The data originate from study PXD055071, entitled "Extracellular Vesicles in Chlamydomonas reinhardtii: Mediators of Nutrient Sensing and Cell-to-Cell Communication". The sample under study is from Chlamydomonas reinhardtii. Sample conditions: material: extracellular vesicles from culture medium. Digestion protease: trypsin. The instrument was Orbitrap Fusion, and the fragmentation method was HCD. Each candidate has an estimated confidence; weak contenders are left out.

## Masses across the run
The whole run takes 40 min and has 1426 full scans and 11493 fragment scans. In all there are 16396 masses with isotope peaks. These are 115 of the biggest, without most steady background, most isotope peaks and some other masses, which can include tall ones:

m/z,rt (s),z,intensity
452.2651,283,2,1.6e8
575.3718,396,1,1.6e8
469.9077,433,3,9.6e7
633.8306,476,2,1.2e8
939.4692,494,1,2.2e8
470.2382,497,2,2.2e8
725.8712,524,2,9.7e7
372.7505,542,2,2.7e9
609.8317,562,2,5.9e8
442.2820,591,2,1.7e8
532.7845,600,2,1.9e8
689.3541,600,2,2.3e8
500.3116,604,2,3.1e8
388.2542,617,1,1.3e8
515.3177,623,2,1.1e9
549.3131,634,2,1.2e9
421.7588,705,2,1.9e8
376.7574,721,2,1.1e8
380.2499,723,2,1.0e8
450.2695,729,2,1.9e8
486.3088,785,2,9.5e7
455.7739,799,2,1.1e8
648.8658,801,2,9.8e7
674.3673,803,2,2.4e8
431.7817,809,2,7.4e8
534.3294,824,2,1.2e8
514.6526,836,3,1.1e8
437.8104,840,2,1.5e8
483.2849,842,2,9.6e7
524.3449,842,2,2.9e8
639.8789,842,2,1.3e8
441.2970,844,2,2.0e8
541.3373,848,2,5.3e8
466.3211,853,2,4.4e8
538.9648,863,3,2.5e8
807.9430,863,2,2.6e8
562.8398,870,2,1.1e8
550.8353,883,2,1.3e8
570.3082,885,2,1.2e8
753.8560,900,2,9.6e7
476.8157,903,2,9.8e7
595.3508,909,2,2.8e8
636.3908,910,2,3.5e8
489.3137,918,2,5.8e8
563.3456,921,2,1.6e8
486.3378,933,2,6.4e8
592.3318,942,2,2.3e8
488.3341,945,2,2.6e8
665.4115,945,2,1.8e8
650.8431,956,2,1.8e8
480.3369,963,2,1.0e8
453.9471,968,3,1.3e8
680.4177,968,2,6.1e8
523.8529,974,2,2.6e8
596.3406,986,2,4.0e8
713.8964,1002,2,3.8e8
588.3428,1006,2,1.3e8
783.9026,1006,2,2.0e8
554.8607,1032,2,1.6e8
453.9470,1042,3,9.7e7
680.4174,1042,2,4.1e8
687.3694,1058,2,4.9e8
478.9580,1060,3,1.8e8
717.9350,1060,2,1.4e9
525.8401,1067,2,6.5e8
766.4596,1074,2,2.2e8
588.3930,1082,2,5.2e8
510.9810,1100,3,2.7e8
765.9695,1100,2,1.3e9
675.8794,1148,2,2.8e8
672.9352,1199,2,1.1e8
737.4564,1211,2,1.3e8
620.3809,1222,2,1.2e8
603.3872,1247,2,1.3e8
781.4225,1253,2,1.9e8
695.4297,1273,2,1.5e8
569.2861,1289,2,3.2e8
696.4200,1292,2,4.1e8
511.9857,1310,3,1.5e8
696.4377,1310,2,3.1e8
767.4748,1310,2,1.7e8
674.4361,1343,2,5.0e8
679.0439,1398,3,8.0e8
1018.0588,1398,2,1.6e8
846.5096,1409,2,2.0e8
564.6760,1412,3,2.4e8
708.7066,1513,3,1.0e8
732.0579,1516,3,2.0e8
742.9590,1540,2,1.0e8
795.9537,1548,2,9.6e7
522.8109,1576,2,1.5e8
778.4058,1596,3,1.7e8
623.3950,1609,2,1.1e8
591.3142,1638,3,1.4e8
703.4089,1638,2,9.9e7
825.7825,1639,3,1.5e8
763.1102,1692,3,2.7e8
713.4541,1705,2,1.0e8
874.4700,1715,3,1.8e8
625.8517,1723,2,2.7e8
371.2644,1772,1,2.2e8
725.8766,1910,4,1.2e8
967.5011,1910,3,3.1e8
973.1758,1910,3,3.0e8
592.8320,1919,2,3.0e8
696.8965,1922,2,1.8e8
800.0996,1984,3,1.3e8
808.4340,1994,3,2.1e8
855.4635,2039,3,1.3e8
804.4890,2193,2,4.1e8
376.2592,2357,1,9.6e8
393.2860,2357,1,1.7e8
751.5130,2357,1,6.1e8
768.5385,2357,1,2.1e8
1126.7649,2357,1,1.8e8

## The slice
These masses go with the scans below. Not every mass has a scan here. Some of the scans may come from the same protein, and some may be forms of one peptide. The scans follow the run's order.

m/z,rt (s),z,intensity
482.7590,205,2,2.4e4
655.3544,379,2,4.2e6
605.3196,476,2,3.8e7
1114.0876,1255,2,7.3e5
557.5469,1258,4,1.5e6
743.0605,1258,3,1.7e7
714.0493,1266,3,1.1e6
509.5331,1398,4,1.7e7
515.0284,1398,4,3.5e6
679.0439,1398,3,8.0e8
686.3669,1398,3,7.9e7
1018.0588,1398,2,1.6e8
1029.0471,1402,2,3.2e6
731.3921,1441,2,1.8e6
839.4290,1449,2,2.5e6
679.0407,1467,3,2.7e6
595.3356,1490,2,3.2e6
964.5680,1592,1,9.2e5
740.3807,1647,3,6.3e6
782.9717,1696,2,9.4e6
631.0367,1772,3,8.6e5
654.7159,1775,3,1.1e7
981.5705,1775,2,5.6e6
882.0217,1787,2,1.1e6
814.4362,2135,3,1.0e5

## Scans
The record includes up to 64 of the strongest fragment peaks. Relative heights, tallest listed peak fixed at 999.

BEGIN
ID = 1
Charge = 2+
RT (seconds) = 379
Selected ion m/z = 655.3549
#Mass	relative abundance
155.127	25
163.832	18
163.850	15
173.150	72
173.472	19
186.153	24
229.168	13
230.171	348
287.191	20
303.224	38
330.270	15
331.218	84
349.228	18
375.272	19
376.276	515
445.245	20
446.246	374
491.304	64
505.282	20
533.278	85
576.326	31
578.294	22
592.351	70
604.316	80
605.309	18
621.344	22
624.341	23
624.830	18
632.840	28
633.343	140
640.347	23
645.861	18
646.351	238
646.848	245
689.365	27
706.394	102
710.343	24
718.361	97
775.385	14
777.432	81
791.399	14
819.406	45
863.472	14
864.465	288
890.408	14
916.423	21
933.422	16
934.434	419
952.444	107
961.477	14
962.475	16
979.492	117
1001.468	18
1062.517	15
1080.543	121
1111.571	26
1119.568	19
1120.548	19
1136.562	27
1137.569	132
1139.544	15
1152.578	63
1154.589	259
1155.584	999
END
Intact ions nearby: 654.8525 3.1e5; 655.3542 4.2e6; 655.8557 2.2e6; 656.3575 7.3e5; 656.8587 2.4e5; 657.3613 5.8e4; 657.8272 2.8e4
Candidate: (+229.16)-TDSANTDK(+229.16)
Posterior probability: 99%
Protein: Uncharacterized protein (CHLRE_09g392867v5, A0A2K3DCH9)
Annotation: 230.171 -> tag ion; 303.224 -> a_1; 331.218 -> b_1; 376.276 -> y_1; 446.246 -> b_2; 491.304 -> y_2; 505.282 -> a_3; 533.278 -> b_3; 592.351 -> y_3; 604.316 -> b_4; 646.351 -> precursor-H2O++; 646.848 -> precursor-NH3++; 689.365 -> y_4-NH3; 706.394 -> y_4; 718.361 -> b_5; 777.432 -> y_5; 819.406 -> b_6; 864.465 -> y_6; 916.423 -> b_7-H2O; 934.434 -> b_7; 961.477 -> y_7-H2O; 962.475 -> y_7-H2O 13C; 979.492 -> y_7

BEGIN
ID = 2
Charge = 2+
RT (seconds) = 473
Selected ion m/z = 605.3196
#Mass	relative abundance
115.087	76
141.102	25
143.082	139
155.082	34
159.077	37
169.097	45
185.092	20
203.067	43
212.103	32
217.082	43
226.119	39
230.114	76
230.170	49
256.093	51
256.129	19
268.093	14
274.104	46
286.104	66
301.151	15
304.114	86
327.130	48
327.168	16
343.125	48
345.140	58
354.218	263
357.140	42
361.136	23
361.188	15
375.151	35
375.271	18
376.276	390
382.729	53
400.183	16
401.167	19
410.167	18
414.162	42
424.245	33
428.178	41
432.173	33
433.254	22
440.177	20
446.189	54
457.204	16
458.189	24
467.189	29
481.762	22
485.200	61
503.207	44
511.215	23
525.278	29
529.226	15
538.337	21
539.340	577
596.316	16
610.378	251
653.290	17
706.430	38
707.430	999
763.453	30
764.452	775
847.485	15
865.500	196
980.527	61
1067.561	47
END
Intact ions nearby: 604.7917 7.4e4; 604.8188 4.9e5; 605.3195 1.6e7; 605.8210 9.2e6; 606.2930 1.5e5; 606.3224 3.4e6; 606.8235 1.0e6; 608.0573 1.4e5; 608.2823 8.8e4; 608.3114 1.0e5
Candidate: AASDTGPAYK(+229.16)
Posterior probability: 99%
Protein: Uncharacterized protein (CHLRE_09g392867v5, A0A2K3DCH9)
Annotation: 115.087 -> a_2; 141.102 -> PA-CO internal; 143.082 -> b_2; 155.082 -> GP internal; 159.077 -> AS internal; 169.097 -> PA internal; 203.067 -> SD internal; 212.103 -> b_3-H2O; 217.082 -> DT internal; 226.119 -> GPA internal; 230.114 -> b_3; 230.170 -> tag ion; 256.093 -> ASD-H2O internal; 256.129 -> TGP internal; 274.104 -> ASD internal; 286.104 -> SDT-H2O internal; 304.114 -> SDT internal; 327.130 -> b_4-H2O; 327.168 -> TGPA internal; 345.140 -> b_4; 361.136 -> SDTG internal; 375.151 -> ASDT internal; 376.276 -> y_1; 382.729 -> y_5++; 424.245 -> y_6-H2O++; 428.178 -> b_5-H2O; 433.254 -> y_6++; 446.189 -> b_5; 481.762 -> y_7-H2O++; 485.200 -> b_6-H2O; 503.207 -> b_6; 525.278 -> y_8-H2O++; 539.340 -> y_2; 596.316 -> precursor-H2O++; 610.378 -> y_3; 653.290 -> b_8-H2O; 707.430 -> y_4; 764.452 -> y_5; 847.485 -> y_6-H2O; 865.500 -> y_6; 980.527 -> y_7; 1067.561 -> y_8

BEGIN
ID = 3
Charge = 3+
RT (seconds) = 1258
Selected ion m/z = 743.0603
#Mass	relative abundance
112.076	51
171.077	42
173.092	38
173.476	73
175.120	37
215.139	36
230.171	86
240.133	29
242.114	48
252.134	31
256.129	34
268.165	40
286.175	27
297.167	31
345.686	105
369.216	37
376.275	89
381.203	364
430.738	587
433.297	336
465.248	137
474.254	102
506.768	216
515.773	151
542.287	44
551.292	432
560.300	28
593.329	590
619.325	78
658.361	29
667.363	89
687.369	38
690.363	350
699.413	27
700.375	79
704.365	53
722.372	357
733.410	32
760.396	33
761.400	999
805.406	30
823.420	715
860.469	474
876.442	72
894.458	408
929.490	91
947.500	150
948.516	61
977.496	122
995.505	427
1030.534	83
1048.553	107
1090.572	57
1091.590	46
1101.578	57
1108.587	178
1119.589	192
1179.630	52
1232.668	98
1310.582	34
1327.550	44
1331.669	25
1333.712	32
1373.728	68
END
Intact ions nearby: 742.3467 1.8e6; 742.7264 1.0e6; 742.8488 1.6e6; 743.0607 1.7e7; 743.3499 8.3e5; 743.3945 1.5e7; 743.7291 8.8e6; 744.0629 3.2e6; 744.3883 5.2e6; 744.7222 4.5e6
Candidate: (+229.16)-STSGGAAVSTALTATEC(+57.02)GK(+229.16)
Posterior probability: 99%
Protein: Uncharacterized protein (CHLRE_09g392867v5, A0A2K3DCH9)
Annotation: 173.092 -> TA internal; 215.139 -> LT internal; 230.171 -> tag ion; 268.165 -> TAL-H2O internal; 286.175 -> TAL internal; 297.167 -> y_3++; 376.275 -> y_1; 433.297 -> y_2; 593.329 -> y_3; 619.325 -> b_5; 690.363 -> b_6; 704.365 -> y_4-H2O; 722.372 -> y_4; 733.410 -> a_7; 761.400 -> b_7; 805.406 -> y_5-H2O; 823.420 -> y_5; 860.469 -> b_8; 876.442 -> y_6-H2O; 894.458 -> y_6; 929.490 -> b_9-H2O; 947.500 -> b_9; 977.496 -> y_7-H2O; 995.505 -> y_7; 1030.534 -> b_10-H2O; 1048.553 -> b_10; 1090.572 -> y_8-H2O; 1091.590 -> a_11; 1101.578 -> b_11-H2O; 1108.587 -> y_8; 1119.589 -> b_11; 1179.630 -> y_9; 1232.668 -> b_12; 1333.712 -> b_13

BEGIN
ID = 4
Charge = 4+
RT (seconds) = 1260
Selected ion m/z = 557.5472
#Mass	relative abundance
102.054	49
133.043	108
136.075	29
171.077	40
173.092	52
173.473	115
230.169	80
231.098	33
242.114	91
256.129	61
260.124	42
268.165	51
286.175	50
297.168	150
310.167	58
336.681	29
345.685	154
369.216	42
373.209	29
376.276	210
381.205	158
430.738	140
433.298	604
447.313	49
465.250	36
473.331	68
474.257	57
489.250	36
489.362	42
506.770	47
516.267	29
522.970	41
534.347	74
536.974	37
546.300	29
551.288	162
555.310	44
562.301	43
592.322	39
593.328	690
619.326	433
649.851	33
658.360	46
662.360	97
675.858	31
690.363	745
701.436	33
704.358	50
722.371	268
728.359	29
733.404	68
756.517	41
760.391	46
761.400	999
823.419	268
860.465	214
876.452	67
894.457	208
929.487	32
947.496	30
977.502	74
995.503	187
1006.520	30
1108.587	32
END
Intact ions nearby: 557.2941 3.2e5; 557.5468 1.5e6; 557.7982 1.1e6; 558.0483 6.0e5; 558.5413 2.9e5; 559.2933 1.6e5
Same neutral mass as scan 3, at another charge and at about the same time. The peaks in common include that scan's y_2, y_3, y_3++, y_4, y_5, y_6, y_7 and y_8.
Candidate: (+229.16)-STSGGAAVSTALTATEC(+57.02)GK(+229.16)
Posterior probability: 99%
Protein: Uncharacterized protein (CHLRE_09g392867v5, A0A2K3DCH9)
Annotation: 102.054 -> imm(E); 133.043 -> imm(C(cam)); 173.092 -> TA internal; 230.169 -> tag ion; 231.098 -> TE internal; 242.114 -> STA-H2O internal; 260.124 -> STA internal; 268.165 -> TAL-H2O internal; 286.175 -> TAL internal; 297.168 -> y_3++; 373.209 -> STAL internal; 376.276 -> y_1; 433.298 -> y_2; 489.250 -> y_7-H2O++; 562.301 -> b_4; 593.328 -> y_3; 619.326 -> b_5; 690.363 -> b_6; 704.358 -> y_4-H2O; 722.371 -> y_4; 733.404 -> a_7; 761.400 -> b_7; 823.419 -> y_5; 860.465 -> b_8; 876.452 -> y_6-H2O; 894.457 -> y_6; 929.487 -> b_9-H2O; 947.496 -> b_9; 977.502 -> y_7-H2O; 995.503 -> y_7; 1108.587 -> y_8

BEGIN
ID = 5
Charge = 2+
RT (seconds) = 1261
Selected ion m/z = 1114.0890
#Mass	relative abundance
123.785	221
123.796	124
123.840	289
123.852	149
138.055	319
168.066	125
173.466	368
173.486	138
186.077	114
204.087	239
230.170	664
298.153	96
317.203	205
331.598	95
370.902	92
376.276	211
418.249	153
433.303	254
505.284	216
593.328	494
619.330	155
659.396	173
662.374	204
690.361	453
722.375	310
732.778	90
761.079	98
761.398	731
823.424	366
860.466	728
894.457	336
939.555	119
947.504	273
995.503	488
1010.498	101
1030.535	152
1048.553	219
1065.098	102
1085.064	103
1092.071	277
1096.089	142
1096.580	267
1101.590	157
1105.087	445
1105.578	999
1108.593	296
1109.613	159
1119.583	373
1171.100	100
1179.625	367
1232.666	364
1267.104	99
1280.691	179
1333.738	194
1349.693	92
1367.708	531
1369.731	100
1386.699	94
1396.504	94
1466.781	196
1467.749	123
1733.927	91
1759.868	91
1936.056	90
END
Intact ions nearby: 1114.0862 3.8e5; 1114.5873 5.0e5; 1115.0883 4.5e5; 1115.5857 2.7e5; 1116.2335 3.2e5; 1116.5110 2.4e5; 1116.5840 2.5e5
Same neutral mass as scan 4, at another charge and at about the same time. Shared peaks include scan 4's y_1, y_2, y_3, y_4, y_5, y_6, y_7 and y_8.
Candidate: (+229.16)-STSGGAAVSTALTATEC(+57.02)GK(+229.16)
Posterior probability: 99%
Protein: Uncharacterized protein (CHLRE_09g392867v5, A0A2K3DCH9)
Annotation: 230.170 -> tag ion; 317.203 -> b_1; 376.276 -> y_1; 418.249 -> b_2; 433.303 -> y_2; 505.284 -> b_3; 593.328 -> y_3; 619.330 -> b_5; 690.361 -> b_6; 722.375 -> y_4; 761.398 -> b_7; 823.424 -> y_5; 860.466 -> b_8; 894.457 -> y_6; 947.504 -> b_9; 995.503 -> y_7; 1030.535 -> b_10-H2O; 1048.553 -> b_10; 1101.590 -> b_11-H2O; 1105.087 -> precursor-H2O++; 1105.578 -> precursor-NH3++; 1108.593 -> y_8; 1119.583 -> b_11; 1179.625 -> y_9; 1232.666 -> b_12; 1280.691 -> y_10; 1333.738 -> b_13; 1349.693 -> y_11-H2O; 1367.708 -> y_11; 1466.781 -> y_12

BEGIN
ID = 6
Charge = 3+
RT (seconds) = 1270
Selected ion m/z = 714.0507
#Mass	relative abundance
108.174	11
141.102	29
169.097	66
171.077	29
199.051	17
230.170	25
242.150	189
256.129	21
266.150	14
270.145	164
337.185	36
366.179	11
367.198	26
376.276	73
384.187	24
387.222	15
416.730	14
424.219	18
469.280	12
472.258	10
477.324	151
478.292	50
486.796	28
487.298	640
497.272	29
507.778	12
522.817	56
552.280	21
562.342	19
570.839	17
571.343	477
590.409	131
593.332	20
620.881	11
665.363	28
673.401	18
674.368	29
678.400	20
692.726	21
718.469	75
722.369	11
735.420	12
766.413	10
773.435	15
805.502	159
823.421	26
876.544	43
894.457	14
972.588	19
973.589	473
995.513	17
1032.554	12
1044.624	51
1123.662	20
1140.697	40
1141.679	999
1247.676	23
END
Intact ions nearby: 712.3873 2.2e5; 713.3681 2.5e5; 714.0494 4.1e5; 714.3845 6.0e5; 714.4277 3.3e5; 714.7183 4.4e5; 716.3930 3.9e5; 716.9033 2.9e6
Compared with scan 3, the neutral mass is about 87.03 Da lighter. The peaks in common include that scan's y_1, y_3, y_4, y_5, y_6 and y_7. Shifted by that mass: that scan's b_7 to 674.368 (b_6 here), b_8 to 773.435 (b_7 here), b_11 to 1032.554 (b_10 here).
Candidate: (+229.16)-TSGGAAVSTALTATEC(+57.02)GK(+229.16)
Posterior probability: 90%
Protein: Uncharacterized protein (CHLRE_09g392867v5, A0A2K3DCH9)
Annotation: 230.170 -> tag ion; 376.276 -> y_1; 593.332 -> y_3; 674.368 -> b_6; 722.369 -> y_4; 773.435 -> b_7; 823.421 -> y_5; 894.457 -> y_6; 995.513 -> y_7; 1032.554 -> b_10

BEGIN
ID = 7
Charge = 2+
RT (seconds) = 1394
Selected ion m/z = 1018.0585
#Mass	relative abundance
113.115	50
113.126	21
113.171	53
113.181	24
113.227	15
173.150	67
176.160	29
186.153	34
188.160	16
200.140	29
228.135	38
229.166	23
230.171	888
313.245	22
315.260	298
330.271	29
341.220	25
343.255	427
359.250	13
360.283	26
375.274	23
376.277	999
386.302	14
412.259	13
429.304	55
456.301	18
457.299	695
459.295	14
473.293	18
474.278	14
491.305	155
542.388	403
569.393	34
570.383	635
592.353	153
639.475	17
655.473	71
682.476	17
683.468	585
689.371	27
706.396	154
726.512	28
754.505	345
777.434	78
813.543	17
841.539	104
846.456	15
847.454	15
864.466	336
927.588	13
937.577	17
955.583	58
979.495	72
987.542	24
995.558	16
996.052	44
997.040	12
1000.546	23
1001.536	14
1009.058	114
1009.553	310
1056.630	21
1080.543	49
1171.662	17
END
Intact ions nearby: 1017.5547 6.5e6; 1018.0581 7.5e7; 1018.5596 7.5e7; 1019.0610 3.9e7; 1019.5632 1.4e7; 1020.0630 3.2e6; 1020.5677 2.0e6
Compared with scan 1, this peptide measures about 725.41 Da heavier. Shared peaks include that scan's y_1, y_2, y_3, y_4, y_5, y_6 and y_7. Shifted by that mass: scan 1's b_1 to 1056.630 (b_8 here), b_2 to 1171.662 (b_9 here).
Candidate: (+229.16)-INILASNTDSANTDK(+229.16)
Posterior probability: 99%
Protein: Uncharacterized protein (CHLRE_09g392867v5, A0A2K3DCH9)
Annotation: 200.140 -> NI-CO internal; 228.135 -> NI internal; 230.171 -> tag ion; 315.260 -> a_1; 341.220 -> NIL internal; 343.255 -> b_1; 359.250 -> y_1-NH3; 376.277 -> y_1; 412.259 -> NILA internal; 429.304 -> a_2; 457.299 -> b_2; 473.293 -> y_2-H2O; 474.278 -> y_2-NH3; 491.305 -> y_2; 542.388 -> a_3; 570.383 -> b_3; 592.353 -> y_3; 655.473 -> a_4; 683.468 -> b_4; 689.371 -> y_4-NH3; 706.396 -> y_4; 726.512 -> a_5; 754.505 -> b_5; 777.434 -> y_5; 813.543 -> a_6; 841.539 -> b_6; 846.456 -> y_6-H2O; 847.454 -> y_6-H2O 13C; 864.466 -> y_6; 927.588 -> a_7; 937.577 -> b_7-H2O; 955.583 -> b_7; 979.495 -> y_7; 1009.058 -> precursor-H2O++; 1009.553 -> precursor-NH3++; 1056.630 -> b_8; 1080.543 -> y_8; 1171.662 -> b_9

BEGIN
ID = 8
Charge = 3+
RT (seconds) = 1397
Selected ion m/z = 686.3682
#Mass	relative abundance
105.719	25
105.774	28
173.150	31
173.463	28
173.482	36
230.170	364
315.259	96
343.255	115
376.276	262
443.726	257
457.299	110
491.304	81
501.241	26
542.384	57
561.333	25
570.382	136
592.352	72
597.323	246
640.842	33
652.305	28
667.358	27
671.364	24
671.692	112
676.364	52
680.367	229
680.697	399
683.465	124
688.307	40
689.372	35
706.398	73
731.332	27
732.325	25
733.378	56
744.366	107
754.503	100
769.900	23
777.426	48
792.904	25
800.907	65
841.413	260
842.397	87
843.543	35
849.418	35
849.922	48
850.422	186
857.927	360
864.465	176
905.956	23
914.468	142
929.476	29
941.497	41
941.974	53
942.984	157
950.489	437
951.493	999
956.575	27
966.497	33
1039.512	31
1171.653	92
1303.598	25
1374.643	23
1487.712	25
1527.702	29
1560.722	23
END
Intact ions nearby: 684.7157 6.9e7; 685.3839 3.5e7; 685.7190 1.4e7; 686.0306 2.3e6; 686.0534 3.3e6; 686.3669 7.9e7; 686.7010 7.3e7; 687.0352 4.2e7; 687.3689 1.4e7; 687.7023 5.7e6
Against scan 7, the neutral mass is about 21.98 Da heavier. Shared peaks include scan 7's b_4, b_5, y_1, y_2, y_3, y_4, y_5 and y_6.
Candidate: (+229.16)-INILASNTDSANTDK(+229.16) + a sodium ion in place of a proton (+21.982 Da) (site open)
Posterior probability: 90%
Protein: Uncharacterized protein (CHLRE_09g392867v5, A0A2K3DCH9)
Annotation: 230.170 -> tag ion; 315.259 -> a_1; 343.255 -> b_1; 376.276 -> y_1; 457.299 -> b_2; 491.304 -> y_2; 501.241 -> y_7++; 542.384 -> a_3; 570.382 -> b_3; 592.352 -> y_3; 652.305 -> y_10++; 680.367 -> precursor-H2O+++; 680.697 -> precursor-NH3+++; 683.465 -> b_4; 689.372 -> y_4-NH3; 706.398 -> y_4; 744.366 -> y_12++; 754.503 -> b_5; 777.426 -> y_5; 800.907 -> y_13++; 849.418 -> y_14-NH3++; 849.922 -> y_14-NH3++ 13C; 857.927 -> y_14++; 864.465 -> y_6; 1303.598 -> y_10; 1374.643 -> y_11; 1487.712 -> y_12

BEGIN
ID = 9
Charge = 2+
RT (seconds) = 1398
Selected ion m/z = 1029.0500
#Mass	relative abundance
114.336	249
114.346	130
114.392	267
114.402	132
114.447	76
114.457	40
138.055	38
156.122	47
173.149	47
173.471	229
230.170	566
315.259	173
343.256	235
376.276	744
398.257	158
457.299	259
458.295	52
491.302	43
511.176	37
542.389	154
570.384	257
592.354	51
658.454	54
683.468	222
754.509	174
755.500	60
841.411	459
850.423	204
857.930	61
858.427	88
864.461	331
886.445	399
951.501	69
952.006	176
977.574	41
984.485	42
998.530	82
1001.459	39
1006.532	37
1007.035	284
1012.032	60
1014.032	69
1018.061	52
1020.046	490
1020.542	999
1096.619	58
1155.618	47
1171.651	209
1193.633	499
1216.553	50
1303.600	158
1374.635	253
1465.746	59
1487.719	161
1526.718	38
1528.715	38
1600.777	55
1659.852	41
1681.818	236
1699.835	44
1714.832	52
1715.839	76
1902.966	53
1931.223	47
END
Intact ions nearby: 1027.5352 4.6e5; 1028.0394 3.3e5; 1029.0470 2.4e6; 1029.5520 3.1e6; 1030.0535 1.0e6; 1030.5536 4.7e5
The same neutral mass as scan 8, at another charge and at about the same time. The peaks in common include scan 8's y_1, y_2, y_3, y_6, y_10, y_11, y_12 and y_14++.
Candidate: (+229.16)-INILASNTDSANTDK(+229.16) + a sodium ion in place of a proton (+21.982 Da) (site open)
Posterior probability: 90%
Protein: Uncharacterized protein (CHLRE_09g392867v5, A0A2K3DCH9)
Annotation: 230.170 -> tag ion; 315.259 -> a_1; 343.256 -> b_1; 376.276 -> y_1; 457.299 -> b_2; 491.302 -> y_2; 542.389 -> a_3; 570.384 -> b_3; 592.354 -> y_3; 683.468 -> b_4; 754.509 -> b_5; 857.930 -> y_14++; 858.427 -> y_14++ 13C; 864.461 -> y_6; 1001.459 -> y_7; 1020.046 -> precursor-H2O++; 1020.542 -> precursor-NH3++; 1193.633 -> b_9; 1216.553 -> y_9; 1303.600 -> y_10; 1374.635 -> y_11; 1465.746 -> b_12; 1487.719 -> y_12; 1600.777 -> y_13; 1681.818 -> b_14; 1714.832 -> y_14; 1715.839 -> y_14 13C

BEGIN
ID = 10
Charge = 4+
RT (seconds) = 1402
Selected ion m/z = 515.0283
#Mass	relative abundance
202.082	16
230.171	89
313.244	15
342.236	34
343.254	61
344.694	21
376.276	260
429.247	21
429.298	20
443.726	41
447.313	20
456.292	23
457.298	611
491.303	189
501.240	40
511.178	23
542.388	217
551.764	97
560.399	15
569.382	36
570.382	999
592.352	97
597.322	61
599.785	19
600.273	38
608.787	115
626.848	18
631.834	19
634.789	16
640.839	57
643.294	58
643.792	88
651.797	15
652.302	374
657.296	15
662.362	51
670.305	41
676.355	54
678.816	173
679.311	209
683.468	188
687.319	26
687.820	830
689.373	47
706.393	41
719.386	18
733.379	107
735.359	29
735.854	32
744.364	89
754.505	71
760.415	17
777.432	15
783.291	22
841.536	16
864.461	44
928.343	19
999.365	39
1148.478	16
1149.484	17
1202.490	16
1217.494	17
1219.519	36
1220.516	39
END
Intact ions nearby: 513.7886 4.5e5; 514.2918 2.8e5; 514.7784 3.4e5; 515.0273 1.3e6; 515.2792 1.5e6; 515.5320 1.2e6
The same neutral mass as scan 8, in a different charge state and at about the same time. The peaks in common include that scan's y_2, y_3, y_4, y_5, y_6, y_7++, y_10++ and y_12++.
Candidate: (+229.16)-INILASNTDSANTDK(+229.16) with a sodium ion in place of a proton (+21.982 Da); the site is not settled
Posterior probability: 90%
Protein: Uncharacterized protein (CHLRE_09g392867v5, A0A2K3DCH9)
Annotation: 202.082 -> SN internal; 230.171 -> tag ion; 343.254 -> b_1; 344.694 -> y_4-H2O++; 376.276 -> y_1; 457.298 -> b_2; 491.303 -> y_2; 501.240 -> y_7++; 542.388 -> a_3; 551.764 -> y_8++; 570.382 -> b_3; 592.352 -> y_3; 599.785 -> y_9-H2O++; 600.273 -> y_9-NH3++; 608.787 -> y_9++; 643.294 -> y_10-H2O++; 643.792 -> y_10-NH3++; 652.302 -> y_10++; 678.816 -> y_11-H2O++; 679.311 -> y_11-NH3++; 683.468 -> b_4; 687.820 -> y_11++; 689.373 -> y_4-NH3; 706.393 -> y_4; 735.359 -> y_12-H2O++; 735.854 -> y_12-NH3++; 744.364 -> y_12++; 754.505 -> b_5; 777.432 -> y_5; 841.536 -> b_6; 864.461 -> y_6

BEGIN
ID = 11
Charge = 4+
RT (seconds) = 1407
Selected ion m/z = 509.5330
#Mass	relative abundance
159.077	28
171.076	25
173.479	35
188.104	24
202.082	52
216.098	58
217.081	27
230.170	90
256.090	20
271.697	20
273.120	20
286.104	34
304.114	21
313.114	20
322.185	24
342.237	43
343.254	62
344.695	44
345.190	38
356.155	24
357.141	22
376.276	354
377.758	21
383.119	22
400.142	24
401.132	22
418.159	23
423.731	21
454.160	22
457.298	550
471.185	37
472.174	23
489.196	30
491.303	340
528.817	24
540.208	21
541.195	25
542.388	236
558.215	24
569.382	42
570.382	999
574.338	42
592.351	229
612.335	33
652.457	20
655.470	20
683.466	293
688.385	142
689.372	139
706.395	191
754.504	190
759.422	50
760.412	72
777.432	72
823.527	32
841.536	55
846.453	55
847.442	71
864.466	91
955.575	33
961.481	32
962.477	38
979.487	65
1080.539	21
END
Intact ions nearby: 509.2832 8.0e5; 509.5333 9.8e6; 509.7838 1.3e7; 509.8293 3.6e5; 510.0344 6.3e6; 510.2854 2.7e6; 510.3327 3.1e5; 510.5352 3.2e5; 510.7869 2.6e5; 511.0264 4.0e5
The same neutral mass as scan 7, in a different charge state and at about the same time. Shared peaks include scan 7's y_1, y_2, y_3, y_4, y_5, y_6, y_7 and y_8.
Candidate: (+229.16)-INILASNTDSANTDK(+229.16)
Posterior probability: 99%
Protein: Uncharacterized protein (CHLRE_09g392867v5, A0A2K3DCH9)
Annotation: 159.077 -> AS internal; 188.104 -> NT-CO internal; 202.082 -> SN internal; 216.098 -> NT internal; 217.081 -> TD internal; 230.170 -> tag ion; 273.120 -> ASN internal; 286.104 -> TDS-H2O internal; 304.114 -> TDS internal; 343.254 -> b_1; 344.695 -> y_4-H2O++; 345.190 -> y_4-NH3++; 376.276 -> y_1; 418.159 -> SNTD internal; 423.731 -> y_6-H2O++; 457.298 -> b_2; 491.303 -> y_2; 542.388 -> a_3; 570.382 -> b_3; 574.338 -> y_3-H2O; 592.351 -> y_3; 655.470 -> a_4; 683.466 -> b_4; 688.385 -> y_4-H2O; 689.372 -> y_4-NH3; 706.395 -> y_4; 754.504 -> b_5; 759.422 -> y_5-H2O; 760.412 -> y_5-NH3; 777.432 -> y_5; 823.527 -> b_6-H2O; 841.536 -> b_6; 846.453 -> y_6-H2O; 847.442 -> y_6-NH3; 864.466 -> y_6; 955.575 -> b_7; 961.481 -> y_7-H2O; 962.477 -> y_7-H2O 13C; 979.487 -> y_7; 1080.539 -> y_8

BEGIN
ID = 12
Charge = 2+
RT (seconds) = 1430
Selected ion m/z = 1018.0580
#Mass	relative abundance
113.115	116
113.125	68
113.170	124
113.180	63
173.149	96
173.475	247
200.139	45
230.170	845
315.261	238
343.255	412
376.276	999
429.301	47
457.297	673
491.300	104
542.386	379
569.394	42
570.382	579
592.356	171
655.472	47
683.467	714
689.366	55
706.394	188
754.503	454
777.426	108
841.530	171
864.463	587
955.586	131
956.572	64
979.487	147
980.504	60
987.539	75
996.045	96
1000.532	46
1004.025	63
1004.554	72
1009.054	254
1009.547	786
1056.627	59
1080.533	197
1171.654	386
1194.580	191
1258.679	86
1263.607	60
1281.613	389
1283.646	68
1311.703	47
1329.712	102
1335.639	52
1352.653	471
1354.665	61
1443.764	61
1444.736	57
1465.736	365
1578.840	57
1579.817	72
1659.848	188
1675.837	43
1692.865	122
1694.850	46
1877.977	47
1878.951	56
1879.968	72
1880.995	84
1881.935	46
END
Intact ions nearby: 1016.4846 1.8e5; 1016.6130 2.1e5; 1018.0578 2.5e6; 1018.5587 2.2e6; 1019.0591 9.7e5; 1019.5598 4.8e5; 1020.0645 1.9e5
The same precursor as scan 7. The peaks in common include that scan's y_1, y_2, y_3, y_4, y_5, y_6, y_7 and y_8.
Candidate: (+229.16)-INILASNTDSANTDK(+229.16)
Posterior probability: 99%
Protein: Uncharacterized protein (CHLRE_09g392867v5, A0A2K3DCH9)
Annotation: 230.170 -> tag ion; 315.261 -> a_1; 343.255 -> b_1; 376.276 -> y_1; 429.301 -> a_2; 457.297 -> b_2; 491.300 -> y_2; 542.386 -> a_3; 570.382 -> b_3; 592.356 -> y_3; 655.472 -> a_4; 683.467 -> b_4; 689.366 -> y_4-NH3; 706.394 -> y_4; 754.503 -> b_5; 777.426 -> y_5; 841.530 -> b_6; 864.463 -> y_6; 955.586 -> b_7; 979.487 -> y_7; 1009.054 -> precursor-H2O++; 1009.547 -> precursor-NH3++; 1056.627 -> b_8; 1080.533 -> y_8; 1171.654 -> b_9; 1194.580 -> y_9; 1258.679 -> b_10; 1263.607 -> y_10-H2O; 1281.613 -> y_10; 1311.703 -> b_11-H2O; 1329.712 -> b_11; 1352.653 -> y_11; 1443.764 -> b_12; 1465.736 -> y_12; 1659.848 -> b_14; 1675.837 -> y_14-NH3; 1692.865 -> y_14

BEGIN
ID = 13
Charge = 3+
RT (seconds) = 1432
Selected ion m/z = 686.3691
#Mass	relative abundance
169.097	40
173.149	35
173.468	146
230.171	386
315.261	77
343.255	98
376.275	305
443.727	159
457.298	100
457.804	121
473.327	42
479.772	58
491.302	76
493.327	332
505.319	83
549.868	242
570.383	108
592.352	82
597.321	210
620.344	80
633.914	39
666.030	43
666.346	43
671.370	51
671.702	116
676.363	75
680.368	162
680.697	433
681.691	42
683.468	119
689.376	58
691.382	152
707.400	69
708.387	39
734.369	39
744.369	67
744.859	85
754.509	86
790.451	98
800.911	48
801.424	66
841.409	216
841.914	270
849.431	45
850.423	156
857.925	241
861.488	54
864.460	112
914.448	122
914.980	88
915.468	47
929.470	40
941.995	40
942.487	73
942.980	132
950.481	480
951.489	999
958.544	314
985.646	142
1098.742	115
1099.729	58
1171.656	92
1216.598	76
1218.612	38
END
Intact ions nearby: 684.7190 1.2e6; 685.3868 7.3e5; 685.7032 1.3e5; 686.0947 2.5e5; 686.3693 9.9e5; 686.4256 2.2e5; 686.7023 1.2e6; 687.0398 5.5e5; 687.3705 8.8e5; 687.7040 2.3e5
Same neutral mass as scan 9, at another charge. Shared peaks include that scan's b_3, b_4, b_5, y_1, y_2, y_3, y_6 and y_14++.
Candidate: (+229.16)-INILASNTDSANTDK(+229.16) plus a sodium ion in place of a proton (+21.982 Da), site not determined
Posterior probability: 90%
Protein: Uncharacterized protein (CHLRE_09g392867v5, A0A2K3DCH9)
Annotation: 230.171 -> tag ion; 315.261 -> a_1; 343.255 -> b_1; 376.275 -> y_1; 457.298 -> b_2; 491.302 -> y_2; 570.383 -> b_3; 592.352 -> y_3; 680.368 -> precursor-H2O+++; 680.697 -> precursor-NH3+++; 683.468 -> b_4; 689.376 -> y_4-NH3; 744.369 -> y_12++; 754.509 -> b_5; 800.911 -> y_13++; 857.925 -> y_14++; 864.460 -> y_6

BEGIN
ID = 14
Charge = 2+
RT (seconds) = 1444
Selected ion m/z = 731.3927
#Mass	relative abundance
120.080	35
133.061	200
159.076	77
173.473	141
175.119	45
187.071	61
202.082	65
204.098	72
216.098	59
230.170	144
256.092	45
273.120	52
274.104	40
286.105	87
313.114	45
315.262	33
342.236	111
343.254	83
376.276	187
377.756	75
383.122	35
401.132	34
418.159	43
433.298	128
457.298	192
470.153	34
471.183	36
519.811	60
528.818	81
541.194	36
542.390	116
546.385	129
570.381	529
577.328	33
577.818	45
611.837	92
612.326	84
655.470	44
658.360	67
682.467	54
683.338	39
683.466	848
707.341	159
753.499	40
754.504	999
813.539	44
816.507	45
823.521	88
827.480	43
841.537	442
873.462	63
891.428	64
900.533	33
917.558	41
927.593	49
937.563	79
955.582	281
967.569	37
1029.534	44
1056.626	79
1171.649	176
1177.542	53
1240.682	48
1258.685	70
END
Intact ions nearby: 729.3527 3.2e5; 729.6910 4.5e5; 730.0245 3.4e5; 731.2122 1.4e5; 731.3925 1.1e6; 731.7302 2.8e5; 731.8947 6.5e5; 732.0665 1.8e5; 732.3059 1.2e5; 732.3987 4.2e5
Relative to scan 12, this peptide measures about 573.33 Da lighter. Recurring here: scan 12's b_3, b_4, b_5, b_6, b_7, b_8, b_9 and b_10. Moved by the same mass: scan 12's y_4 to 133.061 (y_1 here), y_5 to 204.098 (y_2 here).
Candidate: (+229.16)-INILASNTDSAN
Posterior probability: 99%
Protein: Uncharacterized protein (CHLRE_09g392867v5, A0A2K3DCH9)
Annotation: 133.061 -> y_1; 159.076 -> AS internal; 187.071 -> y_2-NH3; 202.082 -> SN internal; 204.098 -> y_2; 216.098 -> NT internal; 230.170 -> tag ion; 273.120 -> y_3-H2O; 274.104 -> y_3-NH3; 315.262 -> a_1; 343.254 -> b_1; 418.159 -> SNTD internal; 457.298 -> b_2; 542.390 -> a_3; 570.381 -> b_3; 655.470 -> a_4; 683.466 -> b_4; 754.504 -> b_5; 813.539 -> a_6; 823.521 -> b_6-H2O; 841.537 -> b_6; 937.563 -> b_7-H2O; 955.582 -> b_7; 1056.626 -> b_8; 1171.649 -> b_9; 1240.682 -> b_10-H2O; 1258.685 -> b_10

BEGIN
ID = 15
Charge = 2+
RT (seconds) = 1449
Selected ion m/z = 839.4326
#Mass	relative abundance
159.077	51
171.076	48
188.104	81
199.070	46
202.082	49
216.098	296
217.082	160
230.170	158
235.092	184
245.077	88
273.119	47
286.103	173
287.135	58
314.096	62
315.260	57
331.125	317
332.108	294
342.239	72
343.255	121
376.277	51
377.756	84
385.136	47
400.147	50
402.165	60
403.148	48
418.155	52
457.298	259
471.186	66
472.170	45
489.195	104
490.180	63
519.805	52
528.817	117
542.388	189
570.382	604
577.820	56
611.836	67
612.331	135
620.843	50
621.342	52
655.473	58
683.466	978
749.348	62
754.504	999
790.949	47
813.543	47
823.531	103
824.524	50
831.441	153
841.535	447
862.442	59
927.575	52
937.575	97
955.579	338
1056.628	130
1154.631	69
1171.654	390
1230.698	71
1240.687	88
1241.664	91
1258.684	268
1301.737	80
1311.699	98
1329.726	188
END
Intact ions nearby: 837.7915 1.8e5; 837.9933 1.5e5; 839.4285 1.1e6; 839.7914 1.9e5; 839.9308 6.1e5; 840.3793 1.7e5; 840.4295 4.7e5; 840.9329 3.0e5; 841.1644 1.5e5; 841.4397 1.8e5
Against scan 14, the neutral mass is about 216.08 Da heavier. The peaks in common include that scan's b_3, b_4, b_5, b_6, b_7, b_8, b_9 and b_10.
Candidate: (+229.16)-INILASNTDSANTD
Posterior probability: 99%
Protein: Uncharacterized protein (CHLRE_09g392867v5, A0A2K3DCH9)
Annotation: 159.077 -> AS internal; 188.104 -> NT-CO internal; 202.082 -> SN internal; 216.098 -> NT internal; 217.082 -> y_2-H2O; 230.170 -> tag ion; 235.092 -> y_2; 273.119 -> ASN internal; 287.135 -> ANT internal; 315.260 -> a_1; 331.125 -> y_3-H2O; 332.108 -> y_3-NH3; 343.255 -> b_1; 402.165 -> y_4-H2O; 403.148 -> y_4-NH3; 418.155 -> SNTD internal; 457.298 -> b_2; 489.195 -> y_5-H2O; 490.180 -> y_5-NH3; 542.388 -> a_3; 570.382 -> b_3; 655.473 -> a_4; 683.466 -> b_4; 754.504 -> b_5; 813.543 -> a_6; 823.531 -> b_6-H2O; 841.535 -> b_6; 937.575 -> b_7-H2O; 955.579 -> b_7; 1056.628 -> b_8; 1154.631 -> b_9-NH3; 1171.654 -> b_9; 1230.698 -> a_10; 1240.687 -> b_10-H2O; 1241.664 -> b_10-NH3; 1258.684 -> b_10; 1301.737 -> a_11; 1329.726 -> b_11

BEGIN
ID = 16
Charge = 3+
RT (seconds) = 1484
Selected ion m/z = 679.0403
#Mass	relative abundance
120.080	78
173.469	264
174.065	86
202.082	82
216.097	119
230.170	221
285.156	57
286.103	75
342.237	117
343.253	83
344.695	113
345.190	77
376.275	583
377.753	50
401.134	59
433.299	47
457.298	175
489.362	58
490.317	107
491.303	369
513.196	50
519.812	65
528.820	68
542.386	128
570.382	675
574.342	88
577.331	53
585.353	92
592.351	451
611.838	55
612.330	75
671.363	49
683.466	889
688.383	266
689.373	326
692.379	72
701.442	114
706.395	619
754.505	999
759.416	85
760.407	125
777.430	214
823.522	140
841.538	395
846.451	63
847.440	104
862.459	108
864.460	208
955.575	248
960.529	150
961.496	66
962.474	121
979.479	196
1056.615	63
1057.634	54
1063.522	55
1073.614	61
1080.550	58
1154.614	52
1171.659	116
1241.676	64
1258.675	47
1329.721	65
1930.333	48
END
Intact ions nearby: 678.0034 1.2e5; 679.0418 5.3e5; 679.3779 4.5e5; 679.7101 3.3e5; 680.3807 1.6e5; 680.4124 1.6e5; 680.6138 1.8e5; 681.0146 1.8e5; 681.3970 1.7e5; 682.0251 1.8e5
Same neutral mass as scan 12, in a different charge state. The peaks in common include that scan's y_1, y_2, y_3, y_4, y_5, y_6, y_7 and y_8.
Candidate: (+229.16)-INILASNTDSANTDK(+229.16)
Posterior probability: 99%
Protein: Uncharacterized protein (CHLRE_09g392867v5, A0A2K3DCH9)
Annotation: 202.082 -> SN internal; 216.097 -> NT internal; 230.170 -> tag ion; 343.253 -> b_1; 344.695 -> y_4-H2O++; 345.190 -> y_4-NH3++; 376.275 -> y_1; 457.298 -> b_2; 491.303 -> y_2; 542.386 -> a_3; 570.382 -> b_3; 574.342 -> y_3-H2O; 592.351 -> y_3; 683.466 -> b_4; 688.383 -> y_4-H2O; 689.373 -> y_4-NH3; 706.395 -> y_4; 754.505 -> b_5; 759.416 -> y_5-H2O; 760.407 -> y_5-NH3; 777.430 -> y_5; 823.522 -> b_6-H2O; 841.538 -> b_6; 846.451 -> y_6-H2O; 847.440 -> y_6-NH3; 864.460 -> y_6; 955.575 -> b_7; 961.496 -> y_7-H2O; 962.474 -> y_7-NH3; 979.479 -> y_7; 1056.615 -> b_8; 1063.522 -> y_8-NH3; 1080.550 -> y_8; 1154.614 -> b_9-NH3; 1171.659 -> b_9; 1241.676 -> b_10-NH3; 1258.675 -> b_10; 1329.721 -> b_11

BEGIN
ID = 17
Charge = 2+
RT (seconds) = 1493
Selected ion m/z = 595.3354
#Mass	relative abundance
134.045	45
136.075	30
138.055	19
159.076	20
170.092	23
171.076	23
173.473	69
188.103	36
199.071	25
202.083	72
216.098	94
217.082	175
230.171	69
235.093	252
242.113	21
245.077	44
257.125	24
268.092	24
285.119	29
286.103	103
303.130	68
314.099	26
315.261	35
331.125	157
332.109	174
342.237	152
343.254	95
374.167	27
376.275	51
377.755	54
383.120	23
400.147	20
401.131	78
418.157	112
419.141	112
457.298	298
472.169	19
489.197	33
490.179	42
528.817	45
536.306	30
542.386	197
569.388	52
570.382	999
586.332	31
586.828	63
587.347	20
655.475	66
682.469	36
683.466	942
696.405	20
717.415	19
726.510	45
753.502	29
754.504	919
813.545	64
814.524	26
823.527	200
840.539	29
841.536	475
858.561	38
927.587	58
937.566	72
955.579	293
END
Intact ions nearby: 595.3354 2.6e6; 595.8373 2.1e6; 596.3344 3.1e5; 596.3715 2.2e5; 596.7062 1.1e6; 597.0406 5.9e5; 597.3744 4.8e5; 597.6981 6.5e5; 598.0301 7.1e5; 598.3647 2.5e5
Compared with scan 14, the neutral mass is about 272.11 Da lighter. The peaks in common include that scan's b_1, b_2, b_3, b_4, b_5, b_6 and b_7.
Candidate: (+229.16)-INILASNTD
Posterior probability: 99%
Protein: Uncharacterized protein (CHLRE_09g392867v5, A0A2K3DCH9)
Annotation: 134.045 -> y_1; 159.076 -> AS internal; 188.103 -> NT-CO internal; 202.083 -> SN internal; 216.098 -> NT internal; 217.082 -> y_2-H2O; 230.171 -> tag ion; 235.093 -> y_2; 285.119 -> SNT-H2O internal; 303.130 -> SNT internal; 315.261 -> a_1; 331.125 -> y_3-H2O; 332.109 -> y_3-NH3; 343.254 -> b_1; 374.167 -> ASNT internal; 418.157 -> y_4-H2O; 419.141 -> y_4-NH3; 457.298 -> b_2; 489.197 -> y_5-H2O; 490.179 -> y_5-NH3; 542.386 -> a_3; 570.382 -> b_3; 586.332 -> precursor-H2O++; 586.828 -> precursor-NH3++; 655.475 -> a_4; 683.466 -> b_4; 726.510 -> a_5; 754.504 -> b_5; 813.545 -> a_6; 823.527 -> b_6-H2O; 841.536 -> b_6; 927.587 -> a_7; 937.566 -> b_7-H2O; 955.579 -> b_7

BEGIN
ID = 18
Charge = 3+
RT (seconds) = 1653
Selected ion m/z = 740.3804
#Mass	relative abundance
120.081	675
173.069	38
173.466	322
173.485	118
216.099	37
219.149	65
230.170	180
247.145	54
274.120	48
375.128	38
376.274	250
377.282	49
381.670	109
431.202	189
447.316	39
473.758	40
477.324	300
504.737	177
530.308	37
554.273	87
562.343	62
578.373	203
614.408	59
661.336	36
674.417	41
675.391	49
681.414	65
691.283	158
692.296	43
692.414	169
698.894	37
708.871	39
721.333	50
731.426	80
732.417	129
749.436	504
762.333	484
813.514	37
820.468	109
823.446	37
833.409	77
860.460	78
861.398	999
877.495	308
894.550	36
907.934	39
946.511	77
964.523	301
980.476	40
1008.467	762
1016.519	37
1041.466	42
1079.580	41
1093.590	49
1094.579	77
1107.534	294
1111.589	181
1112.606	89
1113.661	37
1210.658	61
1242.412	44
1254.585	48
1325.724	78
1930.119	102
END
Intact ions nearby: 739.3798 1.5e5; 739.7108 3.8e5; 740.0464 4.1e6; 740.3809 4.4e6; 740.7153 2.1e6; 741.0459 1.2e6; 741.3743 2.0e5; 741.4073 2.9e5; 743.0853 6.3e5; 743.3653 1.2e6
Candidate: (+229.16)-ADC(+57.02)DAVFVFSGAGNTTK(+229.16) as its M+1 isotope
Posterior probability: 99%
Protein: Uncharacterized protein (CHLRE_09g392867v5, A0A2K3DCH9)
Annotation: 120.081 -> imm(F); 216.099 -> NT internal; 219.149 -> VF-CO internal; 230.170 -> tag ion; 247.145 -> VF internal; 376.274 -> y_1; 473.758 -> y_8-H2O++; 477.324 -> y_2; 578.373 -> y_3; 675.391 -> y_4-NH3; 691.283 -> b_4; 692.414 -> y_4; 731.426 -> y_5-H2O; 732.417 -> y_5-NH3; 749.436 -> y_5; 762.333 -> b_5; 820.468 -> y_6; 860.460 -> y_7-NH3; 861.398 -> b_6; 877.495 -> y_7; 946.511 -> y_8-H2O; 964.523 -> y_8; 980.476 -> a_7; 1008.467 -> b_7; 1093.590 -> y_9-H2O; 1094.579 -> y_9-NH3; 1107.534 -> b_8; 1111.589 -> y_9; 1210.658 -> y_10; 1254.585 -> b_9

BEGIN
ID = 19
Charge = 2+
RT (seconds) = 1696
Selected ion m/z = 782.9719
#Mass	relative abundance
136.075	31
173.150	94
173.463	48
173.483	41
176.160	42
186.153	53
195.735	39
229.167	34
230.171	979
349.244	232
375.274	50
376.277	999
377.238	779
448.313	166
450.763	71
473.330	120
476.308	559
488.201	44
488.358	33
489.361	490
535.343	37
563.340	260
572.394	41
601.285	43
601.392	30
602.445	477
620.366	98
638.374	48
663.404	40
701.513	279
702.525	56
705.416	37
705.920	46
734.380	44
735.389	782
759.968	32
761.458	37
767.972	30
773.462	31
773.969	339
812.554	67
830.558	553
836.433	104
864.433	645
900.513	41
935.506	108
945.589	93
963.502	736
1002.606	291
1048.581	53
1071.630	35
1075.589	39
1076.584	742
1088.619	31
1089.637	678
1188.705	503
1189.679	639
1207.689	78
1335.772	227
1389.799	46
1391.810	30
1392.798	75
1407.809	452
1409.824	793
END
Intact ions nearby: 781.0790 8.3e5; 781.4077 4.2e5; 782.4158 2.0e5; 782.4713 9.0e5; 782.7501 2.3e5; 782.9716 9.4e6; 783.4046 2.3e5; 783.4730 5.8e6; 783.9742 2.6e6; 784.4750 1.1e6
Candidate: (+229.16)-FVSGDEVLIK(+229.16)
Posterior probability: 99%
Protein: Uncharacterized protein (CHLRE_09g392867v5, A0A2K3DCH9)
Annotation: 230.171 -> tag ion; 349.244 -> a_1; 376.277 -> y_1; 377.238 -> b_1; 448.313 -> a_2; 476.308 -> b_2; 489.361 -> y_2; 535.343 -> a_3; 563.340 -> b_3; 602.445 -> y_3; 620.366 -> b_4; 701.513 -> y_4; 735.389 -> b_5; 773.969 -> precursor-H2O++; 812.554 -> y_5-H2O; 830.558 -> y_5; 836.433 -> a_6; 864.433 -> b_6; 935.506 -> a_7; 945.589 -> y_6; 963.502 -> b_7; 1002.606 -> y_7; 1071.630 -> y_8-H2O; 1076.584 -> b_8; 1089.637 -> y_8; 1188.705 -> y_9; 1189.679 -> b_9

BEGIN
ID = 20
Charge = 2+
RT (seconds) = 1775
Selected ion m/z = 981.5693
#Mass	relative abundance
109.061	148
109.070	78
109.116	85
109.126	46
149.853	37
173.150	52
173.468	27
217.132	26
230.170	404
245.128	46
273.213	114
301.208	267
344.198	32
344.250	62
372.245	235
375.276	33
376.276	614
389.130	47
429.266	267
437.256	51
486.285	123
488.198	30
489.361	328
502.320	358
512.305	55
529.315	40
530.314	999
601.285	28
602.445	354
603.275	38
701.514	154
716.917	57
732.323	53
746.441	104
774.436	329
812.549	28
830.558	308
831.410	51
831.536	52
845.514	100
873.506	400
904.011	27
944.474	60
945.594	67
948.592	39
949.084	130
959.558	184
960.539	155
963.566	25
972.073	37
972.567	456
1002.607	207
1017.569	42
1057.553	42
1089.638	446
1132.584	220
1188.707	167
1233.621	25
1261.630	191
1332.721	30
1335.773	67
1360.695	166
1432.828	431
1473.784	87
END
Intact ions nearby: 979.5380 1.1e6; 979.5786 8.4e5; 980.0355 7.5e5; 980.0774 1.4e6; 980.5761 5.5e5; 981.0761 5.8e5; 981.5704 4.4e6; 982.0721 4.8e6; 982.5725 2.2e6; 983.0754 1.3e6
Compared with scan 19, the neutral mass is about 397.19 Da heavier. Recurring here: that scan's y_1, y_2, y_3, y_4, y_5, y_7, y_8 and y_9. Shifted by that mass: that scan's b_1 to 774.436 (b_6 here), b_2 to 873.506 (b_7 here), b_3 to 960.539 (b_8 here), b_5 to 1132.584 (b_10 here), b_6 to 1261.630 (b_11 here).
Candidate: (+229.16)-AAGTPFVSGDEVLIK(+229.16)
Posterior probability: 99%
Protein: Uncharacterized protein (CHLRE_09g392867v5, A0A2K3DCH9)
Annotation: 217.132 -> PF-CO internal; 230.170 -> tag ion; 245.128 -> PF internal; 273.213 -> a_1; 301.208 -> b_1; 344.198 -> PFV internal; 344.250 -> a_2; 372.245 -> b_2; 376.276 -> y_1; 389.130 -> SGDE internal; 429.266 -> b_3; 489.361 -> y_2; 502.320 -> a_4; 512.305 -> b_4-H2O; 530.314 -> b_4; 602.445 -> y_3; 603.275 -> PFVSGD internal; 701.514 -> y_4; 716.917 -> y_11++; 746.441 -> a_6; 774.436 -> b_6; 812.549 -> y_5-H2O; 830.558 -> y_5; 845.514 -> a_7; 873.506 -> b_7; 960.539 -> b_8; 972.567 -> precursor-H2O++; 1002.607 -> y_7; 1089.638 -> y_8; 1132.584 -> b_10; 1188.707 -> y_9; 1261.630 -> b_11; 1335.773 -> y_10; 1360.695 -> b_12; 1432.828 -> y_11; 1473.784 -> b_13

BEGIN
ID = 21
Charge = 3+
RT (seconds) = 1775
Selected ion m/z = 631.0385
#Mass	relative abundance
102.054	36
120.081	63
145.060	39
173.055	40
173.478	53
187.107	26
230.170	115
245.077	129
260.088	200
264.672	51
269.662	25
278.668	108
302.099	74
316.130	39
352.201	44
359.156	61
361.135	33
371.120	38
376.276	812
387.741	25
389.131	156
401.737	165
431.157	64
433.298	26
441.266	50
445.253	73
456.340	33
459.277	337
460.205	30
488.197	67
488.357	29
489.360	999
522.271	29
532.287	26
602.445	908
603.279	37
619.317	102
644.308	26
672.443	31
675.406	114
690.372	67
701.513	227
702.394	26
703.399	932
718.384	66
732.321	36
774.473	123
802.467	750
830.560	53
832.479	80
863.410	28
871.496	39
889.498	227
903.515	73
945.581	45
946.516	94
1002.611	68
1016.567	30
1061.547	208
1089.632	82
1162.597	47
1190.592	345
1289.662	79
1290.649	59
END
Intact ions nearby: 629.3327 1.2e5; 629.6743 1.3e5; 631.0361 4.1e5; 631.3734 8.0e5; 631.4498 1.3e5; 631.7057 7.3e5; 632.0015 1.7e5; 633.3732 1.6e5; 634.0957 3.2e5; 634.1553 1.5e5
Relative to scan 20, this peptide measures about 71.03 Da lighter. Recurring here: scan 20's y_1, y_2, y_3, y_4, y_5, y_7 and y_8. Shifted by that mass: that scan's b_4 to 459.277 (b_3 here), b_6 to 703.399 (b_5 here), b_7 to 802.467 (b_6 here), b_8 to 889.498 (b_7 here), b_10 to 1061.547 (b_9 here).
Candidate: (+229.16)-AGTPFVSGDEVLIK(+229.16)
Posterior probability: 99%
Protein: Uncharacterized protein (CHLRE_09g392867v5, A0A2K3DCH9)
Annotation: 102.054 -> imm(E); 120.081 -> imm(F); 145.060 -> SG internal; 173.055 -> GD internal; 187.107 -> VS internal; 230.170 -> tag ion; 245.077 -> DE internal; 260.088 -> SGD internal; 302.099 -> GDE internal; 359.156 -> VSGD internal; 376.276 -> y_1; 389.131 -> SGDE internal; 441.266 -> b_3-H2O; 459.277 -> b_3; 489.360 -> y_2; 602.445 -> y_3; 603.279 -> PFVSGD internal; 675.406 -> a_5; 701.513 -> y_4; 703.399 -> b_5; 774.473 -> a_6; 802.467 -> b_6; 830.560 -> y_5; 871.496 -> b_7-H2O; 889.498 -> b_7; 945.581 -> y_6; 946.516 -> b_8; 1002.611 -> y_7; 1061.547 -> b_9; 1089.632 -> y_8; 1162.597 -> a_10; 1190.592 -> b_10; 1289.662 -> b_11

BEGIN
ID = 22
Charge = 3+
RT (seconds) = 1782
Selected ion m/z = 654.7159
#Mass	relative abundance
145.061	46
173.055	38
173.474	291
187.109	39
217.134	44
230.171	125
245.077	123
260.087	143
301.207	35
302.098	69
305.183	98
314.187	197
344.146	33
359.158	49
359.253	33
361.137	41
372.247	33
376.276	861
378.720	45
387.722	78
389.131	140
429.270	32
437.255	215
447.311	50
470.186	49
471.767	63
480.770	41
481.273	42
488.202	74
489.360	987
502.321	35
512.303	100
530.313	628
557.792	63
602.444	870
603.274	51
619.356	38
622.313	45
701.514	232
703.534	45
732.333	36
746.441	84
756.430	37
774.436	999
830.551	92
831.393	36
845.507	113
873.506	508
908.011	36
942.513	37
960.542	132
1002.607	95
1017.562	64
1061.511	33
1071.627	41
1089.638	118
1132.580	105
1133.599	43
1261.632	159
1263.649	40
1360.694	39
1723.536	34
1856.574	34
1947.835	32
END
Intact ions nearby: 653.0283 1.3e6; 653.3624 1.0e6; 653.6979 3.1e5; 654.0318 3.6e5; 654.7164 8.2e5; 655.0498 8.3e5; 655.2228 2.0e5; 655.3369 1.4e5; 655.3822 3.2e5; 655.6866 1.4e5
The same neutral mass as scan 20, at another charge and at about the same time. Recurring here: that scan's b_12, y_1, y_2, y_3, y_4, y_5, y_7 and y_8.
Candidate: (+229.16)-AAGTPFVSGDEVLIK(+229.16)
Posterior probability: 99%
Protein: Uncharacterized protein (CHLRE_09g392867v5, A0A2K3DCH9)
Annotation: 145.061 -> SG internal; 173.055 -> GD internal; 187.109 -> VS internal; 230.171 -> tag ion; 245.077 -> DE internal; 260.087 -> SGD internal; 301.207 -> b_1; 302.098 -> GDE internal; 344.146 -> DEV internal; 359.158 -> VSGD internal; 359.253 -> y_1-NH3; 372.247 -> b_2; 376.276 -> y_1; 389.131 -> SGDE internal; 429.270 -> b_3; 489.360 -> y_2; 502.321 -> a_4; 512.303 -> b_4-H2O; 530.313 -> b_4; 602.444 -> y_3; 603.274 -> PFVSGD internal; 701.514 -> y_4; 746.441 -> a_6; 756.430 -> b_6-H2O; 774.436 -> b_6; 830.551 -> y_5; 845.507 -> a_7; 873.506 -> b_7; 942.513 -> b_8-H2O; 960.542 -> b_8; 1002.607 -> y_7; 1017.562 -> b_9; 1071.627 -> y_8-H2O; 1089.638 -> y_8; 1132.580 -> b_10; 1261.632 -> b_11; 1360.694 -> b_12

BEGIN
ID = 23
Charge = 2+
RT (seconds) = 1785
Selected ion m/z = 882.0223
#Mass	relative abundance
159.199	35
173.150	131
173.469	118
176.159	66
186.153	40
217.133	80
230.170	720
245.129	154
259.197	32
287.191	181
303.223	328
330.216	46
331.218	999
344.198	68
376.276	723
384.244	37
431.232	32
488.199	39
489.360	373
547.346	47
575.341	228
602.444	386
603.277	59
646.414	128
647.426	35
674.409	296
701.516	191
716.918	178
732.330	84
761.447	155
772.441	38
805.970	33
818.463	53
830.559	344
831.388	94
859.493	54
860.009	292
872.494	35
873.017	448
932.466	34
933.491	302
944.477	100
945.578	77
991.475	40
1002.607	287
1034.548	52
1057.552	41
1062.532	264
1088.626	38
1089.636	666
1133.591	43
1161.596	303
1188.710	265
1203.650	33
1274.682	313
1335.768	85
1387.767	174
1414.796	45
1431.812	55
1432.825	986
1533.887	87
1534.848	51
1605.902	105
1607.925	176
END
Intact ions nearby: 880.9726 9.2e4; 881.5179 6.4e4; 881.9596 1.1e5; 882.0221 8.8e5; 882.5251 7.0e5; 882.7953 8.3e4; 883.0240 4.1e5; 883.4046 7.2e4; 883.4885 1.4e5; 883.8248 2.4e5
Against scan 21, the neutral mass is about 128.06 Da lighter. Shared peaks include scan 21's y_1, y_2, y_3, y_4, y_5, y_6, y_7 and y_8. Shifted by that mass: that scan's b_3 to 331.218 (b_1 here), b_5 to 575.341 (b_3 here), b_6 to 674.409 (b_4 here), b_7 to 761.447 (b_5 here), b_8 to 818.463 (b_6 here).
Candidate: (+229.16)-TPFVSGDEVLIK(+229.16)
Posterior probability: 99%
Protein: Uncharacterized protein (CHLRE_09g392867v5, A0A2K3DCH9)
Annotation: 217.133 -> PF-CO internal; 230.170 -> tag ion; 245.129 -> PF internal; 303.223 -> a_1; 331.218 -> b_1; 344.198 -> PFV internal; 376.276 -> y_1; 431.232 -> PFVS internal; 489.360 -> y_2; 547.346 -> a_3; 575.341 -> b_3; 602.444 -> y_3; 603.277 -> PFVSGD internal; 646.414 -> a_4; 674.409 -> b_4; 701.516 -> y_4; 716.918 -> y_11++; 761.447 -> b_5; 818.463 -> b_6; 830.559 -> y_5; 873.017 -> precursor-H2O++; 933.491 -> b_7; 945.578 -> y_6; 1002.607 -> y_7; 1062.532 -> b_8; 1089.636 -> y_8; 1161.596 -> b_9; 1188.710 -> y_9; 1274.682 -> b_10; 1335.768 -> y_10; 1387.767 -> b_11; 1432.825 -> y_11

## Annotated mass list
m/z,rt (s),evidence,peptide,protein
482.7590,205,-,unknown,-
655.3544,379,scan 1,(+229.16)-TDSANTDK(+229.16),Uncharacterized protein (A0A2K3DCH9)
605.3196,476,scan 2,AASDTGPAYK(+229.16),Uncharacterized protein (A0A2K3DCH9)
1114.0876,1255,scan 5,(+229.16)-STSGGAAVSTALTATEC(+57.02)GK(+229.16),Uncharacterized protein (A0A2K3DCH9)
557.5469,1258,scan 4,(+229.16)-STSGGAAVSTALTATEC(+57.02)GK(+229.16),Uncharacterized protein (A0A2K3DCH9)
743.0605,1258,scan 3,(+229.16)-STSGGAAVSTALTATEC(+57.02)GK(+229.16),Uncharacterized protein (A0A2K3DCH9)
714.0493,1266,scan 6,(+229.16)-TSGGAAVSTALTATEC(+57.02)GK(+229.16),Uncharacterized protein (A0A2K3DCH9)
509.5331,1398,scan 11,(+229.16)-INILASNTDSANTDK(+229.16),Uncharacterized protein (A0A2K3DCH9)
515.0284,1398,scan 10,"(+229.16)-INILASNTDSANTDK(+229.16), carrying a sodium ion in place of a proton (+21.982 Da) at an undetermined site",Uncharacterized protein (A0A2K3DCH9)
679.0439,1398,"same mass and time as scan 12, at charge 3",(+229.16)-INILASNTDSANTDK(+229.16),Uncharacterized protein (A0A2K3DCH9)
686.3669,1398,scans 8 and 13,"(+229.16)-INILASNTDSANTDK(+229.16), carrying a sodium ion in place of a proton (+21.982 Da) at an undetermined site",Uncharacterized protein (A0A2K3DCH9)
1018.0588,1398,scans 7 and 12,(+229.16)-INILASNTDSANTDK(+229.16),Uncharacterized protein (A0A2K3DCH9)
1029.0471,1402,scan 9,"(+229.16)-INILASNTDSANTDK(+229.16), carrying a sodium ion in place of a proton (+21.982 Da) at an undetermined site",Uncharacterized protein (A0A2K3DCH9)
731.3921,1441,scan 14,(+229.16)-INILASNTDSAN,Uncharacterized protein (A0A2K3DCH9)
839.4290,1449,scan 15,(+229.16)-INILASNTDSANTD,Uncharacterized protein (A0A2K3DCH9)
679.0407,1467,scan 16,(+229.16)-INILASNTDSANTDK(+229.16),Uncharacterized protein (A0A2K3DCH9)
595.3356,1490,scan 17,(+229.16)-INILASNTD,Uncharacterized protein (A0A2K3DCH9)
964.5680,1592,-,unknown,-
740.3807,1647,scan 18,(+229.16)-ADC(+57.02)DAVFVFSGAGNTTK(+229.16) as its M+1 isotope,Uncharacterized protein (A0A2K3DCH9)
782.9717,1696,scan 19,(+229.16)-FVSGDEVLIK(+229.16),Uncharacterized protein (A0A2K3DCH9)
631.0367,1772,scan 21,(+229.16)-AGTPFVSGDEVLIK(+229.16),Uncharacterized protein (A0A2K3DCH9)
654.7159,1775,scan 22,(+229.16)-AAGTPFVSGDEVLIK(+229.16),Uncharacterized protein (A0A2K3DCH9)
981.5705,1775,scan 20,(+229.16)-AAGTPFVSGDEVLIK(+229.16),Uncharacterized protein (A0A2K3DCH9)
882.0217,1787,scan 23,(+229.16)-TPFVSGDEVLIK(+229.16),Uncharacterized protein (A0A2K3DCH9)
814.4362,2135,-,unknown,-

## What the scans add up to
- Scans 1, 2, 3, 4, 5, 6, 7, 8, 9, 10, 11, 12, 13, 14, 15, 16, 17, 18, 19, 20, 21, 22 and 23: 13 peptides of Uncharacterized protein (CHLRE_09g392867v5, A0A2K3DCH9). These scans cover residues 3186-3195, 3229-3247, 3292-3306, 3398-3412 and 3466-3482 of its 4389 residues.